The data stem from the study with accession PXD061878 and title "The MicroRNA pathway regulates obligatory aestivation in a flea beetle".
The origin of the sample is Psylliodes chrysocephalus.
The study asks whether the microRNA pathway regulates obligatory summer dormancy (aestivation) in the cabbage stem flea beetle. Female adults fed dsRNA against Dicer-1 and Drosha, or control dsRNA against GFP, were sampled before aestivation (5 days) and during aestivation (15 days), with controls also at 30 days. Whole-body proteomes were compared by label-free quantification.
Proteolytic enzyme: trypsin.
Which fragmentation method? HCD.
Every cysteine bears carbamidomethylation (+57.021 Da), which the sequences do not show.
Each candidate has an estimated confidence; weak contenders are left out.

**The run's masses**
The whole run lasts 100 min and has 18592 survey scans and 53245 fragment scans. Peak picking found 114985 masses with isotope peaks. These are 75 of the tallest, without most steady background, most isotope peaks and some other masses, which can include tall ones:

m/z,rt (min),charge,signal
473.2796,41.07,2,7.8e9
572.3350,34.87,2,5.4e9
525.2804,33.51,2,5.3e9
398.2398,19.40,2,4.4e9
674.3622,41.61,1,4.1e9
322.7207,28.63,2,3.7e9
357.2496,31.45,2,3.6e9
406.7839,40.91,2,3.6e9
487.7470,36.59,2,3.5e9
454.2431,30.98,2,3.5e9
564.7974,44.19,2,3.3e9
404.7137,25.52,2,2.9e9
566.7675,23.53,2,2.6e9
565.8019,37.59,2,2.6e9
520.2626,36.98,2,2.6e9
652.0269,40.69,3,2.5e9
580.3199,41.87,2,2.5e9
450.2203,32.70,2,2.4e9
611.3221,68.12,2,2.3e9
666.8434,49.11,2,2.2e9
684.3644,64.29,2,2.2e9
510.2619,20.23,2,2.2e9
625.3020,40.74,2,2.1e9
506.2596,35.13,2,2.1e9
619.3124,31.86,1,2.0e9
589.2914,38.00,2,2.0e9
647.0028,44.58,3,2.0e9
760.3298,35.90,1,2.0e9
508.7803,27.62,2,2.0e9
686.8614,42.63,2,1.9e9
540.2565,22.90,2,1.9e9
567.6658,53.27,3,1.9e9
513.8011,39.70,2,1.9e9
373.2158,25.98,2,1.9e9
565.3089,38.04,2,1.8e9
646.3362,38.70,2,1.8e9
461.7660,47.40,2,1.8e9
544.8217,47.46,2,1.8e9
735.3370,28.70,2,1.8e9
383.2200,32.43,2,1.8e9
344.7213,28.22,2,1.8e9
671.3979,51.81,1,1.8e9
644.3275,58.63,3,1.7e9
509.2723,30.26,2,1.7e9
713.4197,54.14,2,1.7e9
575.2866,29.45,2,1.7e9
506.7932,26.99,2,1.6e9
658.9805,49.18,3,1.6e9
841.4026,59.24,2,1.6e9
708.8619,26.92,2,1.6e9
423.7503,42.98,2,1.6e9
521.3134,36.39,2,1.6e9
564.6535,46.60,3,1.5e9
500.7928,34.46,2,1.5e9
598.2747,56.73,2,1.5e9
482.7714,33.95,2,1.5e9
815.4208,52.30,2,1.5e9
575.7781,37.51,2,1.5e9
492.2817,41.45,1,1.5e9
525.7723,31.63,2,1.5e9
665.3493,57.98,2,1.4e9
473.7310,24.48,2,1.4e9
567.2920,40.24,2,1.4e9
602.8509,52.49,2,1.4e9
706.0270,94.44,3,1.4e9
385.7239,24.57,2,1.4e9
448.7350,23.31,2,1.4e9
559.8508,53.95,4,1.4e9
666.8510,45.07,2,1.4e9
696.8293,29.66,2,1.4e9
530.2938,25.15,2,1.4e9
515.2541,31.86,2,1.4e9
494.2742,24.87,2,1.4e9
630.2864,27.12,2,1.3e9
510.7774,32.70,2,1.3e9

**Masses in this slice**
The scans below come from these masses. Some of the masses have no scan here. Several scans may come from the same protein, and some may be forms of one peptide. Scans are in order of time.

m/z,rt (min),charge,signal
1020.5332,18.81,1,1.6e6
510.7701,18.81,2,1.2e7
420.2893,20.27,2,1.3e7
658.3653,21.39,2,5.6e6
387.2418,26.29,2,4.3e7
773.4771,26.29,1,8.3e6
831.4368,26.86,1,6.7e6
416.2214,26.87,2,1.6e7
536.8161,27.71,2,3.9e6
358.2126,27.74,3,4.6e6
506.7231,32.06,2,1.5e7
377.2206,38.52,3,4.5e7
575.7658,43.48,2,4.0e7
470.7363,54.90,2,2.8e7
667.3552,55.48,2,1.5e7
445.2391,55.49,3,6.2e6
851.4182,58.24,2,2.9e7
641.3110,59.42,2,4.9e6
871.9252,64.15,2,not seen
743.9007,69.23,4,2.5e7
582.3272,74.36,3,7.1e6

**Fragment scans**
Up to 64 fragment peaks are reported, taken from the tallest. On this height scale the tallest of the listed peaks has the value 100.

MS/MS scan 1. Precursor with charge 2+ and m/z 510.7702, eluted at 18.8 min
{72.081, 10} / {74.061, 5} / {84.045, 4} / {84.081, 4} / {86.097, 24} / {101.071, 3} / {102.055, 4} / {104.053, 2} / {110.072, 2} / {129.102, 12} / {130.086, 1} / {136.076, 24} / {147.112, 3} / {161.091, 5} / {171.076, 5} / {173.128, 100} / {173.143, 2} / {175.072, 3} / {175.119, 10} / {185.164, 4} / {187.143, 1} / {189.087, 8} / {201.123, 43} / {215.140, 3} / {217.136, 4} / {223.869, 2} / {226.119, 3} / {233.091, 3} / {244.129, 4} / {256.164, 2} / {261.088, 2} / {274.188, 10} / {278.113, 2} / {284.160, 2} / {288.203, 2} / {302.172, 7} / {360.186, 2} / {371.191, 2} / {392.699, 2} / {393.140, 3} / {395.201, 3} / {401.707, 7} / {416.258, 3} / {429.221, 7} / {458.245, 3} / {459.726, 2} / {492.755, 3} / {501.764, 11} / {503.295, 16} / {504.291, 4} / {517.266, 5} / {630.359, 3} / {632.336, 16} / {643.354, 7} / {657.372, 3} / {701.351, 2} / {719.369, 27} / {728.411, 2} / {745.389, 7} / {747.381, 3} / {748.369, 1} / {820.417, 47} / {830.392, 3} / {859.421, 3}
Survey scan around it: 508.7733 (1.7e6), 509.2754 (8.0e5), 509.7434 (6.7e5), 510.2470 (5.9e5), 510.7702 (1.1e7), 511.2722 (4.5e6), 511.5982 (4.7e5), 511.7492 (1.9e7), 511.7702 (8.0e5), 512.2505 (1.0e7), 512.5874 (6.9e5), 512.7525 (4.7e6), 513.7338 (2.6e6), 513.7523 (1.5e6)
Best hit: SLTSESQLR (secure)
Peak assignments: 175.119 y1+ | 288.203 y2+ | 416.258 y3+ | 503.295 y4+ | 632.336 y5+ | 719.369 y6+ | 360.186 y6++ | 820.417 y7+ | 201.123 b2+ | 302.172 b3+ | 401.707 y7-H2O++ | 458.245 y8-H2O++ | 284.160 b3-H2O+ | 371.191 b4-H2O+ | 173.128 a2+ | 501.764 parent-H2O++ | 161.091 internal TS-CO | 171.076 internal TS-H2O | 187.143 internal LT-CO | 189.087 internal TS | 215.140 internal LT | 74.061 T immonium | 84.045 E-H2O immonium | 86.097 L/I immonium | 101.071 Q immonium | 102.055 E immonium

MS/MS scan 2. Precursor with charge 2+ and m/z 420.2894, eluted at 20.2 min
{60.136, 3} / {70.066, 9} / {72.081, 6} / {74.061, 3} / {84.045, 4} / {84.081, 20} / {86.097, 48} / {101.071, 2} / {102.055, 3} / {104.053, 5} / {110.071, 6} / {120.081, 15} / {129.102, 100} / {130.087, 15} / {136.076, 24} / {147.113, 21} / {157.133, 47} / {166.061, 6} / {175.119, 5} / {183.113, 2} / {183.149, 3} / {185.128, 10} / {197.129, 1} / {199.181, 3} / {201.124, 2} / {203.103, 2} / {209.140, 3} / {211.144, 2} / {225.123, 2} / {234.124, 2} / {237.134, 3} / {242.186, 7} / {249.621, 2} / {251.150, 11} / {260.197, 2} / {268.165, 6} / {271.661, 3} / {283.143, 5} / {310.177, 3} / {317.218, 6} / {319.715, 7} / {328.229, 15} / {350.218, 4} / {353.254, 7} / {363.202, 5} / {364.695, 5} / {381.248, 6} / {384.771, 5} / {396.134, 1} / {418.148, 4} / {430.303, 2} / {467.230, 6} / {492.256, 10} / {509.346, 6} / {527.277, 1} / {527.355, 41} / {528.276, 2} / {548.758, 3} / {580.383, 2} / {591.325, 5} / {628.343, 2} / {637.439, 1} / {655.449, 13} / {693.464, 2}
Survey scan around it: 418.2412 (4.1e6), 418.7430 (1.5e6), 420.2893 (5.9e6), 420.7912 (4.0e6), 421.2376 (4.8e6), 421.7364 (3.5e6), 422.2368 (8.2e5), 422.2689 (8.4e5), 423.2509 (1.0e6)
Best hit: ALKPLGIK (secure)
Peak assignments: 147.113 y1+ | 260.197 y2+ | 317.218 y3+ | 430.303 y4+ | 527.355 y5+ | 655.449 y6+ | 328.229 y6++ | 384.771 y7++ | 185.128 b2+ | 580.383 b6+ | 693.464 b7+ | 129.102 y1-H2O+ | 130.087 y1-NH3+ | 242.186 y2-H2O+ | 319.715 y6-NH3++ | 197.129 b4-NH3++ | 157.133 a2+ | 183.149 internal PL-CO | 211.144 internal PL | 268.165 internal PLG | 381.248 internal PLGI | 70.066 P immonium | 84.081 K-NH3 immonium | 86.097 L/I immonium

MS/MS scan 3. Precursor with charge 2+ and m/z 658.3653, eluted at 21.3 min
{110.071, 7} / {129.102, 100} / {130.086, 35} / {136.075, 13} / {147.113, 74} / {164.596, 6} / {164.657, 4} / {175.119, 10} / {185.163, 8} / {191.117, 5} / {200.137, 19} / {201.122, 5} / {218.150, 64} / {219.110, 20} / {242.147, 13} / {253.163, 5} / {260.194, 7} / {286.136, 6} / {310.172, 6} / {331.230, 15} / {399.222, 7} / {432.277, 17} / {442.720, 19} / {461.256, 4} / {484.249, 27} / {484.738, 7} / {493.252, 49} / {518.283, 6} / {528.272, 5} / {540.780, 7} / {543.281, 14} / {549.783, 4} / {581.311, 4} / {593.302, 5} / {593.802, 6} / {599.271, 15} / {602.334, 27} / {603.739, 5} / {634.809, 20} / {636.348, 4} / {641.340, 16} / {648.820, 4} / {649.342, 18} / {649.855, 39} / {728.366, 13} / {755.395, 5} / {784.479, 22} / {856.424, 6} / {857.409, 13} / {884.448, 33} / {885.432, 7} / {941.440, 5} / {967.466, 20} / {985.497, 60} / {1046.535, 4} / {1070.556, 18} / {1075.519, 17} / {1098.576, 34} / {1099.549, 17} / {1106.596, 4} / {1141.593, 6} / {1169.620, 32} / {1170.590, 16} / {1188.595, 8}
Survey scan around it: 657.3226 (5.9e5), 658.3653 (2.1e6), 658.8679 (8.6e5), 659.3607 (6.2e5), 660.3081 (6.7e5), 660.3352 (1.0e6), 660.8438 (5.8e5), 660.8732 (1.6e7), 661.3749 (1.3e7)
Best hit: LREEINETLAK (secure)
Peak assignments: 147.113 y1+ | 218.150 y2+ | 331.230 y3+ | 432.277 y4+ | 1046.535 y9+ | 528.272 b4+ | 755.395 b6+ | 884.448 b7+ | 442.720 b7++ | 985.497 b8+ | 493.252 b8++ | 1098.576 b9+ | 549.783 b9++ | 1169.620 b10+ | 129.102 y1-H2O+ | 130.086 y1-NH3+ | 200.137 y2-H2O+ | 201.122 y2-NH3+ | 593.302 y10-NH3++ | 253.163 b2-NH3+ | 967.466 b8-H2O+ | 484.249 b8-H2O++ | 484.738 b8-NH3++ | 540.780 b9-H2O++ | 649.855 parent-NH3++ | 593.802 y10-NH3++ M+1

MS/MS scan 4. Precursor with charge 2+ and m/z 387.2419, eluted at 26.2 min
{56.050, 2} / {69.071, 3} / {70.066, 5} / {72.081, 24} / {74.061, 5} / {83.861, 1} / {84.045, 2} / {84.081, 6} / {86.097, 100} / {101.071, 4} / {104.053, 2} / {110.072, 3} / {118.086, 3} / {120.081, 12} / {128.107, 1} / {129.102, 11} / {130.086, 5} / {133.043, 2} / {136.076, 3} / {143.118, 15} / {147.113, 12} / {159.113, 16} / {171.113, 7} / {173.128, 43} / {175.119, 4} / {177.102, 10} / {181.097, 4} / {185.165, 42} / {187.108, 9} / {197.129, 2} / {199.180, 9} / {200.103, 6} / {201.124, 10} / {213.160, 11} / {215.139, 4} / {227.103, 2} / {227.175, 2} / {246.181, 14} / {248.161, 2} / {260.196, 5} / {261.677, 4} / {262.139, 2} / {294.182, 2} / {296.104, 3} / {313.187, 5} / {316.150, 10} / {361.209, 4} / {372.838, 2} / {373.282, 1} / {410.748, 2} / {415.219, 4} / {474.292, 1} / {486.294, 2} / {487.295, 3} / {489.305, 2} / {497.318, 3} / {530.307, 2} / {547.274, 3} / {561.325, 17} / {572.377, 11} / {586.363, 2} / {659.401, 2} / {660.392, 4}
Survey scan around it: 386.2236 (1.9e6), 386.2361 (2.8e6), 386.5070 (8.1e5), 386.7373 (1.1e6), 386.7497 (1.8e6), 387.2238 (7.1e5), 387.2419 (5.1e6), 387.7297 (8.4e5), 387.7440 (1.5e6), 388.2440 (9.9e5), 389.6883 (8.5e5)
Best hit: IVSLDVK (probable)
Peak assignments: 147.113 y1+ | 246.181 y2+ | 361.209 y3+ | 474.292 y4+ | 561.325 y5+ | 660.392 y6+ | 213.160 b2+ | 129.102 y1-H2O+ | 130.086 y1-NH3+ | 185.165 a2+ | 159.113 internal VS-CO | 173.128 internal SL-CO | 187.108 internal VS | 201.124 internal SL | 316.150 internal SLD | 415.219 internal VSLD | 72.081 V immonium | 84.081 K-NH3 immonium | 86.097 L/I immonium

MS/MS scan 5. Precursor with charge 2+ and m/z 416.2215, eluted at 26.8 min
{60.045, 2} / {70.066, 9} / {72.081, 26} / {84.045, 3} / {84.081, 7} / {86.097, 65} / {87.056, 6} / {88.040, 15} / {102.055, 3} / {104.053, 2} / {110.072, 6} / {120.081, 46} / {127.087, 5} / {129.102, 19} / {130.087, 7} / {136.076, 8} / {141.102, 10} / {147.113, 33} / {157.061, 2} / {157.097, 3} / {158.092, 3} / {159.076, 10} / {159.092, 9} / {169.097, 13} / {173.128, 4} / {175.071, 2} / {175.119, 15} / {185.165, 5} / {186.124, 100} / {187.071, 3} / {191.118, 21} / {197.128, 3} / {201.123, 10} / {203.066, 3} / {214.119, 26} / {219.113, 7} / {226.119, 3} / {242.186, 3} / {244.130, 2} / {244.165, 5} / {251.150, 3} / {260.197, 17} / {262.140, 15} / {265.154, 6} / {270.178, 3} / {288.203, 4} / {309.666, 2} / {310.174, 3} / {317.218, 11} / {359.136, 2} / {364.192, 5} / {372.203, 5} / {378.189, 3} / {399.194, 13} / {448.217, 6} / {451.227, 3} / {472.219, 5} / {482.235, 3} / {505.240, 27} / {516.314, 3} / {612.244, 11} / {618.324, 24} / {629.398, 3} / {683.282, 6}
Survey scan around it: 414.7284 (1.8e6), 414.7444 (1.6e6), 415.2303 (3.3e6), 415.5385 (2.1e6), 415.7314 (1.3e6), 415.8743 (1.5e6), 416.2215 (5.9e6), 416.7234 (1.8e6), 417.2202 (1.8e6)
Best hit: NVIGWDK (secure)
Peak assignments: 147.113 y1+ | 262.140 y2+ | 448.217 y3+ | 505.240 y4+ | 618.324 y5+ | 309.666 y5++ | 214.119 b2+ | 129.102 y1-H2O+ | 130.087 y1-NH3+ | 244.130 y2-H2O+ | 310.174 b3-NH3+ | 87.056 a1+ | 186.124 a2+ | 359.136 internal GWD | 472.219 internal IGWD | 72.081 V immonium | 84.081 K-NH3 immonium | 86.097 L/I immonium | 88.040 D immonium | 159.092 W immonium

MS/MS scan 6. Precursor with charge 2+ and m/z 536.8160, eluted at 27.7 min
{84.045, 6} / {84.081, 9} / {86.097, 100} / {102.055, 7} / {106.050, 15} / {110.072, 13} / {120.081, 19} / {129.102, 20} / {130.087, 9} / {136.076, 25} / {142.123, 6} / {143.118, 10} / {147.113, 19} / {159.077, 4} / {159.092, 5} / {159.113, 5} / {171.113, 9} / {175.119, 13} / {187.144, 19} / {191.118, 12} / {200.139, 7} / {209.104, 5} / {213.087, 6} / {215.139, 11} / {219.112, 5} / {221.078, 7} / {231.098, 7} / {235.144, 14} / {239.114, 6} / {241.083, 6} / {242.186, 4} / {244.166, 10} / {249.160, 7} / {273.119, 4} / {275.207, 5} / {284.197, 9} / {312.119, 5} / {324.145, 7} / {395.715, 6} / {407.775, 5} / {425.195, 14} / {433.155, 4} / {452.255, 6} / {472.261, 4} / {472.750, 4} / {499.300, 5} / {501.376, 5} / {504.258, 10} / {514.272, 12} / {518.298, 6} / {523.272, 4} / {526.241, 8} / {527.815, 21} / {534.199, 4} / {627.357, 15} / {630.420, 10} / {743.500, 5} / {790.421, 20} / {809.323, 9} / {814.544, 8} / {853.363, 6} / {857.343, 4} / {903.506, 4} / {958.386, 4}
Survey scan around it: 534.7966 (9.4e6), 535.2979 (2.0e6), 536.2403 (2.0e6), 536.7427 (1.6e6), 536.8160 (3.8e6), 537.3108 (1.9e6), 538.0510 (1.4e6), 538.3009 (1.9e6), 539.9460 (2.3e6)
Best hit: EEALELLKK (secure)
Peak assignments: 147.113 y1+ | 275.207 y2+ | 501.376 y4+ | 630.420 y5+ | 743.500 y6+ | 814.544 y7+ | 407.775 y7++ | 129.102 y1-H2O+ | 130.087 y1-NH3+ | 241.083 b2-H2O+ | 312.119 b3-H2O+ | 425.195 b4-H2O+ | 102.055 a1+ | 231.098 a2+ | 527.815 parent-H2O++ | 84.045 E-H2O immonium | 84.081 K-NH3 immonium | 86.097 L/I immonium

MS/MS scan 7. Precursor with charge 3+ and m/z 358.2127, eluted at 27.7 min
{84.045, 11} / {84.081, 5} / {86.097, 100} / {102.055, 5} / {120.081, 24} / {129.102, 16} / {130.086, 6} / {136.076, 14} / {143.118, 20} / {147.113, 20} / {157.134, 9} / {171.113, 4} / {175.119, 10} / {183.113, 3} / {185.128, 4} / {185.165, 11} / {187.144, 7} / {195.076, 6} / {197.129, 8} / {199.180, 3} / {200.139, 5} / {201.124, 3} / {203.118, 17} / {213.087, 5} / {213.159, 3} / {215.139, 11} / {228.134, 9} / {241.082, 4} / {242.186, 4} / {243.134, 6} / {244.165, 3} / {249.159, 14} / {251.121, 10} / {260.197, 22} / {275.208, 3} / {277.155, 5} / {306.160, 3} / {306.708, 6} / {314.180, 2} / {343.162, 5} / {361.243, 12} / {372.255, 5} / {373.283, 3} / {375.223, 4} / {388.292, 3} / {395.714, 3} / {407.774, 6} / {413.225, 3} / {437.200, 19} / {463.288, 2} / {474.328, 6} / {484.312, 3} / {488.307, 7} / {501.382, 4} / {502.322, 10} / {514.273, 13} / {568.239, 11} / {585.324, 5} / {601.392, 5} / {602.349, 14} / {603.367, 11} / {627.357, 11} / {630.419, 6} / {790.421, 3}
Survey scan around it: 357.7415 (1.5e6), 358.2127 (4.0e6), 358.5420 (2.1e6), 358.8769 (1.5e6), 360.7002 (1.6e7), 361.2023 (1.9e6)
The same neutral mass as scan 6, in a different charge state and at about the same time. Shared peaks include scan 6's y1+, y2+, y5+ and y7++.
Best hit: EEALELLKK (secure)
Peak assignments: 147.113 y1+ | 275.208 y2+ | 388.292 y3+ | 630.419 y5+ | 372.255 y6++ | 407.774 y7++ | 129.102 y1-H2O+ | 130.086 y1-NH3+ | 306.708 y5-H2O++ | 463.288 y8-H2O++ | 241.082 b2-H2O+ | 102.055 a1+ | 484.312 internal ELLK | 84.045 E-H2O immonium | 84.081 K-NH3 immonium | 86.097 L/I immonium
Further peaks fit a co-eluting peptide: AVGDLLK/2 at m/z 358.22, with 171.113 b2+ | 228.134 b3+ | 260.197 y2+ | 343.162 b4+ | 373.283 y3+ | 488.307 y4+

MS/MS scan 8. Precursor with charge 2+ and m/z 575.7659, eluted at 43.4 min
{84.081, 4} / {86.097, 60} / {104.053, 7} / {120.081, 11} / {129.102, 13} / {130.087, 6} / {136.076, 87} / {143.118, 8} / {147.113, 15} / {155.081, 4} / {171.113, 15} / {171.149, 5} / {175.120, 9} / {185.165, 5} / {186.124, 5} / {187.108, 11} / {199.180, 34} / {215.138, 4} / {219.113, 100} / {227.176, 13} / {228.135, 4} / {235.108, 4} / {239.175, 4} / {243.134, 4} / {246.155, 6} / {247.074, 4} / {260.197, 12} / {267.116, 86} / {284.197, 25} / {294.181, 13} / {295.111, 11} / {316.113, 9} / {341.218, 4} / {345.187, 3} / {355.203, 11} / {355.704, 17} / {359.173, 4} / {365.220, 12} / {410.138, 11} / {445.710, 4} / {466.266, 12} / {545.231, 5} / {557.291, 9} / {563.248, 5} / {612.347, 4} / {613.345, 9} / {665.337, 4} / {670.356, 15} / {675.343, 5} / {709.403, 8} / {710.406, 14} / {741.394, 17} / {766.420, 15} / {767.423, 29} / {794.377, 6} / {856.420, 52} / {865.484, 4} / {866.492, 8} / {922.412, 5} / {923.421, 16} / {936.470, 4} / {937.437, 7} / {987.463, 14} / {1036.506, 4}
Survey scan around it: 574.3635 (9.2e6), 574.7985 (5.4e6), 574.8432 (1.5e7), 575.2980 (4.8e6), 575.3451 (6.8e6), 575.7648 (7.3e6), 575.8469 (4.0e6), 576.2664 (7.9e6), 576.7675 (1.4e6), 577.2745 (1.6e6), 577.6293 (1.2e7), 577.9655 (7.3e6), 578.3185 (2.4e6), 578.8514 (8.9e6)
Best hit: YMDAGFTAFK (secure)
Peak assignments: 147.113 y1+ | 294.181 y2+ | 365.220 y3+ | 466.266 y4+ | 670.356 y6+ | 741.394 y7+ | 856.420 y8+ | 987.463 y9+ | 295.111 b2+ | 410.138 b3+ | 129.102 y1-H2O+ | 130.087 y1-NH3+ | 267.116 a2+ | 219.113 internal AF | 247.074 internal MD | 84.081 K-NH3 immonium | 104.053 M immonium | 120.081 F immonium | 136.076 Y immonium

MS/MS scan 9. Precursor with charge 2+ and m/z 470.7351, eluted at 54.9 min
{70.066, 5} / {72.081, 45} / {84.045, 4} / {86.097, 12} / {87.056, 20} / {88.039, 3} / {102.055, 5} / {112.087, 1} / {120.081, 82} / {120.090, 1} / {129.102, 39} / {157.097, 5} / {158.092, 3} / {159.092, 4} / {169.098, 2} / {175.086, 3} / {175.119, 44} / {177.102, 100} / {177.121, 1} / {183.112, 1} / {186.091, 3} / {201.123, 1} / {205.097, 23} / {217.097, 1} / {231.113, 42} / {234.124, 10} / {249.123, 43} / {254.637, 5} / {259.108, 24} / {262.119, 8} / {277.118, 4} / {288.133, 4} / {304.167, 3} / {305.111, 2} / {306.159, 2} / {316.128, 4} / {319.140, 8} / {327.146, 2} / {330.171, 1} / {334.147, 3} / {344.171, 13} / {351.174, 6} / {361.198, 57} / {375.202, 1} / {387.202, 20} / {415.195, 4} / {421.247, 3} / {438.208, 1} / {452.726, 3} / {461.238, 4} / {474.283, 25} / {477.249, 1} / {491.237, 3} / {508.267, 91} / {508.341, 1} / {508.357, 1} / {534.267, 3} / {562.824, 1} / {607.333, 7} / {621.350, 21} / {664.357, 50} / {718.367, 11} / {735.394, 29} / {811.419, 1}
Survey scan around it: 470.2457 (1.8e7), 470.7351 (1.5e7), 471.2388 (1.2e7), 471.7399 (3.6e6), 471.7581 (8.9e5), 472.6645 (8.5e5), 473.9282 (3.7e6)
Best hit: EFGVFWR (probable)
Peak assignments: 175.119 y1+ | 361.198 y2+ | 508.267 y3+ | 607.333 y4+ | 304.167 y4++ | 664.357 y5+ | 811.419 y6+ | 277.118 b2+ | 158.092 y1-NH3+ | 344.171 y2-NH3+ | 491.237 y3-NH3+ | 259.108 b2-H2O+ | 316.128 b3-H2O+ | 415.195 b4-H2O+ | 102.055 a1+ | 249.123 a2+ | 129.102 internal GV-CO | 157.097 internal GV | 177.102 internal FG-CO | 205.097 internal FG | 72.081 V immonium | 84.045 E-H2O immonium | 112.087 R-NH3 immonium | 120.081 F immonium | 159.092 W immonium

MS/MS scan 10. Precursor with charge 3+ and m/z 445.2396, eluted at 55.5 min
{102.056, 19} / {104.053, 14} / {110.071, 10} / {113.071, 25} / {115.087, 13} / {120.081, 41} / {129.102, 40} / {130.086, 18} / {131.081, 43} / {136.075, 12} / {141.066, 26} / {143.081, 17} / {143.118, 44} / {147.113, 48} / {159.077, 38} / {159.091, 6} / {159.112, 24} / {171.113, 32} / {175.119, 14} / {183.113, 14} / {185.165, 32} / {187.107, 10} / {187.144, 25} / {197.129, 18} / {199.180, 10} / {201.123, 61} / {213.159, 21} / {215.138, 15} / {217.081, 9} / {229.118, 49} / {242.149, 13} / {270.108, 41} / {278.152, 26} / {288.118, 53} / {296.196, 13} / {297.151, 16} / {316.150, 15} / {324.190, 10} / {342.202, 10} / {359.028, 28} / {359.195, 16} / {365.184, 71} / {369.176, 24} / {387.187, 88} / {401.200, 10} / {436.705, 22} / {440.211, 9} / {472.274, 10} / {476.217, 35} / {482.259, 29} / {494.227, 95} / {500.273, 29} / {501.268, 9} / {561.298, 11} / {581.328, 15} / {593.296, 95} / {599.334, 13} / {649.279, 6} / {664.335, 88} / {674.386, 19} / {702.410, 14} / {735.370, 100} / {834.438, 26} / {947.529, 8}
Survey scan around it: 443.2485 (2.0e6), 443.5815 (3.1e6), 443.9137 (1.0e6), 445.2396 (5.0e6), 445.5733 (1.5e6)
Best hit: GTEVIVAAVESMK (secure)
Peak assignments: 147.113 y1+ | 278.152 y2+ | 365.184 y3+ | 494.227 y4+ | 593.296 y5+ | 297.151 y5++ | 664.335 y6+ | 735.370 y7+ | 834.438 y8+ | 947.529 y9+ | 159.077 b2+ | 288.118 b3+ | 387.187 b4+ | 500.273 b5+ | 599.334 b6+ | 129.102 y1-H2O+ | 130.086 y1-NH3+ | 476.217 y4-H2O+ | 141.066 b2-H2O+ | 270.108 b3-H2O+ | 369.176 b4-H2O+ | 482.259 b5-H2O+ | 581.328 b6-H2O+ | 131.081 a2+ | 359.195 a4+ | 472.274 a5+ | 115.087 internal AA-CO | 143.081 internal AA | 143.118 internal VA-CO | 171.113 internal VA | 185.165 internal VI-CO | 201.123 internal EV-CO | 213.159 internal VI | 217.081 internal ES | 229.118 internal EV | 242.149 internal VAA | 316.150 internal VES | 324.190 internal EVI-H2O | 342.202 internal EVI | 102.056 E immonium | 104.053 M immonium

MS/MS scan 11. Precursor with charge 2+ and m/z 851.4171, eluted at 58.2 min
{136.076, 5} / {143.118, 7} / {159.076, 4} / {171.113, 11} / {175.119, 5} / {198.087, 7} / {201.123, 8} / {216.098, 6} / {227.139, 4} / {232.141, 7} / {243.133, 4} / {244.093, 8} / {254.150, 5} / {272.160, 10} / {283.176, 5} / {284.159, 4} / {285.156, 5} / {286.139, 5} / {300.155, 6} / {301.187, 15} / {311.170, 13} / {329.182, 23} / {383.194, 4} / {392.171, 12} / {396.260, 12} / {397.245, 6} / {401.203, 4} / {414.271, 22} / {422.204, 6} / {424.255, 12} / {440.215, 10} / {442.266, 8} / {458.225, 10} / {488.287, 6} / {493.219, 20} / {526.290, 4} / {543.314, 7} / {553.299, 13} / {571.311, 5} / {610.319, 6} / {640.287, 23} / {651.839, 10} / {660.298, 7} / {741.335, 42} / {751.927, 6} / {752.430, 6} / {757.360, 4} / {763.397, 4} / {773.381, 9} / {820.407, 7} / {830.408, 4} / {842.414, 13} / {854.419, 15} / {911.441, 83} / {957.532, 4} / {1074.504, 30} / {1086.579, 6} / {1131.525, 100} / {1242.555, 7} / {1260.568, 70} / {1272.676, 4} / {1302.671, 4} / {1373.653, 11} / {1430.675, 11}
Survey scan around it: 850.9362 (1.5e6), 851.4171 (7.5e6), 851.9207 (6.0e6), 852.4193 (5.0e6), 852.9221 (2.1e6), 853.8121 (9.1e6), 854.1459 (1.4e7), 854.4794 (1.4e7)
Best hit: LGTGLEGYGLTFTCGR (secure)
Peak assignments: 175.119 y1+ | 232.141 y2+ | 392.171 y3+ | 493.219 y4+ | 640.287 y5+ | 741.335 y6+ | 854.419 y7+ | 911.441 y8+ | 1074.504 y9+ | 1131.525 y10+ | 1260.568 y11+ | 1373.653 y12+ | 1430.675 y13+ | 171.113 b2+ | 272.160 b3+ | 329.182 b4+ | 442.266 b5+ | 571.311 b6+ | 1242.555 y11-H2O+ | 757.360 y14-H2O++ | 254.150 b3-H2O+ | 311.170 b4-H2O+ | 424.255 b5-H2O+ | 553.299 b6-H2O+ | 610.319 b7-H2O+ | 773.381 b8-H2O+ | 830.408 b9-H2O+ | 143.118 a2+ | 301.187 a4+ | 414.271 a5+ | 543.314 a6+ | 842.414 parent-H2O++ | 159.076 internal GT | 198.087 internal GTG-H2O | 216.098 internal GTG | 243.133 internal LE | 300.155 internal GLE | 401.203 internal TGLE | 136.076 Y immonium

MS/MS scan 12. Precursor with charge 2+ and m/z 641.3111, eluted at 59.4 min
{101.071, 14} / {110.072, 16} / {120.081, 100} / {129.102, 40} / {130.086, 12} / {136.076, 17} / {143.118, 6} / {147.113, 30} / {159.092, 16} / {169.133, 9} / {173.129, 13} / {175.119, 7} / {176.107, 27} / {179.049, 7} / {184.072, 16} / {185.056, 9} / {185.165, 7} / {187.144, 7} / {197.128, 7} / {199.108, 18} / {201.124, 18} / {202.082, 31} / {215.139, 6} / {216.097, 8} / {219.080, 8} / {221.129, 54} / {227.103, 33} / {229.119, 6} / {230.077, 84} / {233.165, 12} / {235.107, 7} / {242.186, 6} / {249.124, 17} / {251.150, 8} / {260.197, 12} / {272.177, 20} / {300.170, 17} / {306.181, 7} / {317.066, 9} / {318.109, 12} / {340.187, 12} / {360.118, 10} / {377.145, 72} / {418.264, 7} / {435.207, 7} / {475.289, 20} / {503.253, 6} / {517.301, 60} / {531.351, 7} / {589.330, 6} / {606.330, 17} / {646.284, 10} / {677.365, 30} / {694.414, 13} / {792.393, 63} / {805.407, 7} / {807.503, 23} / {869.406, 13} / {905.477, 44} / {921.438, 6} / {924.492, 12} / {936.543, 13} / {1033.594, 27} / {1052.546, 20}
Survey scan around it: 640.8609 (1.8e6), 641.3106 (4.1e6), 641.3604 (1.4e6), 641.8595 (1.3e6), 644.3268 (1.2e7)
Best hit: NDFLDAMSQIK (secure)
Peak assignments: 147.113 y1+ | 260.197 y2+ | 475.289 y4+ | 606.330 y5+ | 677.365 y6+ | 792.393 y7+ | 905.477 y8+ | 1052.546 y9+ | 230.077 b2+ | 377.145 b3+ | 129.102 y1-H2O+ | 130.086 y1-NH3+ | 242.186 y2-H2O+ | 360.118 b3-NH3+ | 202.082 a2+ | 201.124 internal LD-CO | 216.097 internal SQ | 219.080 internal MS | 229.119 internal LD | 101.071 Q immonium | 120.081 F immonium

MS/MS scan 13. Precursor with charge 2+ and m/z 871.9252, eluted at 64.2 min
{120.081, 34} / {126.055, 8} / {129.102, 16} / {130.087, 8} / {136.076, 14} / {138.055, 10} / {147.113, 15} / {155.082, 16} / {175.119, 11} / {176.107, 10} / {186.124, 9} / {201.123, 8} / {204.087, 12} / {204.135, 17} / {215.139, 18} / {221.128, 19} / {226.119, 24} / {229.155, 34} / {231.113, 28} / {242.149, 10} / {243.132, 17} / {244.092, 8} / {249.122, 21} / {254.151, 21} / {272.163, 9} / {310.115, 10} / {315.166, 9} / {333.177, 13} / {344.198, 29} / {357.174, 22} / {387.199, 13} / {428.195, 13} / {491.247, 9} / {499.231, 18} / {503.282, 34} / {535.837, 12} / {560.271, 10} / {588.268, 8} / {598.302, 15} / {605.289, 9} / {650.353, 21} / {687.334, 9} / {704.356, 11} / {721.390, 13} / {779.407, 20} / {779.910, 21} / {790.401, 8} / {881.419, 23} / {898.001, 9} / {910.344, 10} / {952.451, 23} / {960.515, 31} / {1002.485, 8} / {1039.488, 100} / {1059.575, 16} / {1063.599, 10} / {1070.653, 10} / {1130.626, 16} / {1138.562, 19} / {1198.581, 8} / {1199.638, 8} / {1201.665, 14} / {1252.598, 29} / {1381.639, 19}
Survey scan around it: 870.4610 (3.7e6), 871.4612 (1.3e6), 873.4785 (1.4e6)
Best hit: FTLENVSACAFGLEGK (secure)
Peak assignments: 147.113 y1+ | 204.135 y2+ | 333.177 y3+ | 503.282 y5+ | 650.353 y6+ | 721.390 y7+ | 881.419 y8+ | 952.451 y9+ | 1039.488 y10+ | 1138.562 y11+ | 1252.598 y12+ | 1381.639 y13+ | 249.122 b2+ | 491.247 b4+ | 605.289 b5+ | 704.356 b6+ | 129.102 y1-H2O+ | 130.087 y1-NH3+ | 186.124 y2-H2O+ | 315.166 y3-H2O+ | 231.113 b2-H2O+ | 344.198 b3-H2O+ | 588.268 b5-NH3+ | 687.334 b6-NH3+ | 221.128 a2+ | 215.139 internal TL | 243.132 internal LE | 244.092 internal EN | 357.174 internal LEN | 120.081 F immonium

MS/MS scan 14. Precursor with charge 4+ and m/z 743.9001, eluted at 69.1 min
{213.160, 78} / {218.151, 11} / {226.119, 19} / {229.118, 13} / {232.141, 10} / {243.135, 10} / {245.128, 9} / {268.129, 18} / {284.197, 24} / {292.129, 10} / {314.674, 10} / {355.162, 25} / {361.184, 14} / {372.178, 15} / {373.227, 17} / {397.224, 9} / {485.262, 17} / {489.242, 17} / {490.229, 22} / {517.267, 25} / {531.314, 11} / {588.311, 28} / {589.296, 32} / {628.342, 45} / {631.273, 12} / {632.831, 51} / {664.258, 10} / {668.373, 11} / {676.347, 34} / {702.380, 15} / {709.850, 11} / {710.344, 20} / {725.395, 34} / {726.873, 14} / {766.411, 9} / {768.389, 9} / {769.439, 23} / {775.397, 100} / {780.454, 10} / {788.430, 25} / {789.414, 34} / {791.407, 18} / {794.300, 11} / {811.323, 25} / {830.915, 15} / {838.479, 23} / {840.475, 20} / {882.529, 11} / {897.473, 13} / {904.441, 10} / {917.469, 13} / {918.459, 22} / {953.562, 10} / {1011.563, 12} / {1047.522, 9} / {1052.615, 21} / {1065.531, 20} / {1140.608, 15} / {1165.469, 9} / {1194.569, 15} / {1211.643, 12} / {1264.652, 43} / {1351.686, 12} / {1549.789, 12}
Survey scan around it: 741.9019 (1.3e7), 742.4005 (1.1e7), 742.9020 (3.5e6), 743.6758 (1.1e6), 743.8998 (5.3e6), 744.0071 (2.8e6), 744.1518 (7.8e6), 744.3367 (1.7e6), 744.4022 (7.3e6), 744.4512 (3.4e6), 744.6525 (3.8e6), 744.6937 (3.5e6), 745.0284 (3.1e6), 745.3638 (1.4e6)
Best hit: VLAPFKPLWIEEPTSPDDVLGHAEIAK (secure)
Peak assignments: 218.151 y2+ | 531.314 y5+ | 668.373 y6+ | 725.395 y7+ | 838.479 y8+ | 1264.652 y12+ | 632.831 y12++ | 1351.686 y13+ | 676.347 y13++ | 726.873 y14++ | 1549.789 y15+ | 775.397 y15++ | 517.267 y15+++ | 904.441 y17++ | 213.160 b2+ | 284.197 b3+ | 830.915 y16-H2O++ | 243.135 internal IE | 245.128 internal PF | 372.178 internal IEE | 373.227 internal PFK | 397.224 internal PLW | 768.389 internal PLWIEE | 769.439 internal PFKPLW

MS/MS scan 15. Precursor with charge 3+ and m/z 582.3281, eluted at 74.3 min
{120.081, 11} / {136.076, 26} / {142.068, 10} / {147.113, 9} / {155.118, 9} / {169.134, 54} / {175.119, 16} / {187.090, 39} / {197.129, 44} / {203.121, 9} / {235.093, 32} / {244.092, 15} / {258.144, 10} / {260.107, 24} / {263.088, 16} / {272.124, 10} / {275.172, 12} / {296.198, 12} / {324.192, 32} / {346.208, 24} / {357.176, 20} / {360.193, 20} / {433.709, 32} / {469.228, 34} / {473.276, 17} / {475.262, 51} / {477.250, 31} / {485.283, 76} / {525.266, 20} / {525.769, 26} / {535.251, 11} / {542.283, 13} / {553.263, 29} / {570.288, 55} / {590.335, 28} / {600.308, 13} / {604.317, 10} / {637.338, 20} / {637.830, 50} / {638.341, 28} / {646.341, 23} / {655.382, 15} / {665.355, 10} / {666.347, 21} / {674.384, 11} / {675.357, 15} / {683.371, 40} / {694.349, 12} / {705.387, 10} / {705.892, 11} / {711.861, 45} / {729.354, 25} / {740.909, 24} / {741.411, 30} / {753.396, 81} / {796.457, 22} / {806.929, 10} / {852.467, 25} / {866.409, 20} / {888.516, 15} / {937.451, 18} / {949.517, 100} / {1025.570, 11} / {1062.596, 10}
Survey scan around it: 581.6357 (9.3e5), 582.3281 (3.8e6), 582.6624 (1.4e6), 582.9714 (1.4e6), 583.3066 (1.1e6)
Best hit: IGGVNEILPVYLMAQK (secure)
Peak assignments: 147.113 y1+ | 275.172 y2+ | 346.208 y3+ | 477.250 y4+ | 590.335 y5+ | 753.396 y6+ | 852.467 y7+ | 949.517 y8+ | 475.262 y8++ | 1062.596 y9+ | 570.288 b6+ | 683.371 b7+ | 796.457 b8+ | 258.144 y2-NH3+ | 553.263 b6-NH3+ | 665.355 b7-H2O+ | 666.347 b7-NH3+ | 655.382 a7+ | 357.176 internal NEI | 360.193 internal PVY | 473.276 internal LPVY | 604.317 internal PVYLM | 675.357 internal PVYLMA | 136.076 Y immonium

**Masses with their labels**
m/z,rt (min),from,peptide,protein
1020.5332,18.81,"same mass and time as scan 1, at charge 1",SLTSESQLR,Mitochondrial enolase superfamily member 1 (A0A9P0G2T3)
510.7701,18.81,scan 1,SLTSESQLR,Mitochondrial enolase superfamily member 1 (A0A9P0G2T3)
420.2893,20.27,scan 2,ALKPLGIK,Mitochondrial enolase superfamily member 1 (A0A9P0G2T3)
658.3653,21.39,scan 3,LREEINETLAK,Cytochrome P450 (A0A9P0GIN4)
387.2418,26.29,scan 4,IVSLDVK,Mitochondrial enolase superfamily member 1 (A0A9P0G2T3)
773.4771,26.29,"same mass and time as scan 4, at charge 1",IVSLDVK,Mitochondrial enolase superfamily member 1 (A0A9P0G2T3)
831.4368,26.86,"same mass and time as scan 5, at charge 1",NVIGWDK,Mitochondrial enolase superfamily member 1 (A0A9P0G2T3)
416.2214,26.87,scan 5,NVIGWDK,Mitochondrial enolase superfamily member 1 (A0A9P0G2T3)
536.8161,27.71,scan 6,EEALELLKK,Mitochondrial enolase superfamily member 1 (A0A9P0G2T3)
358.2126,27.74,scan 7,EEALELLKK,Mitochondrial enolase superfamily member 1 (A0A9P0G2T3)
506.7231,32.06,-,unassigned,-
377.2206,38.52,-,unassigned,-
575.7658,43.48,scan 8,YMDAGFTAFK,Mitochondrial enolase superfamily member 1 (A0A9P0G2T3)
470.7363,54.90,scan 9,EFGVFWR,Mitochondrial enolase superfamily member 1 (A0A9P0G2T3)
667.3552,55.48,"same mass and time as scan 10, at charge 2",GTEVIVAAVESMK,Mitochondrial enolase superfamily member 1 (A0A9P0G2T3)
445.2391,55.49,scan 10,GTEVIVAAVESMK,Mitochondrial enolase superfamily member 1 (A0A9P0G2T3)
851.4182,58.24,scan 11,LGTGLEGYGLTFTCGR,Mitochondrial enolase superfamily member 1 (A0A9P0G2T3)
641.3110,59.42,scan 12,NDFLDAMSQIK,Cytochrome P450 (A0A9P0GIN4)
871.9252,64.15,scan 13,FTLENVSACAFGLEGK,Cytochrome P450 (A0A9P0GIN4)
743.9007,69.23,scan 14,VLAPFKPLWIEEPTSPDDVLGHAEIAK,Mitochondrial enolase superfamily member 1 (A0A9P0G2T3)
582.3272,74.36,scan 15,IGGVNEILPVYLMAQK,Mitochondrial enolase superfamily member 1 (A0A9P0G2T3)

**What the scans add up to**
- Scans 1, 2, 4, 5, 6, 7, 8, 9, 10, 11, 14 and 15: 11 peptides of Mitochondrial enolase superfamily member 1 (PSYICH_LOCUS1405, A0A9P0G2T3). These scans cover residues 108-114, 145-173, 187-202, 262-270, 311-320, 339-345, 366-400 and 432-447 of its 551 residues.
- Scans 3, 12 and 13: 3 peptides of Cytochrome P450 (PSYICH_LOCUS10947, A0A9P0GIN4). These scans cover residues 35-50, 122-132 and 179-189 of its 356 residues.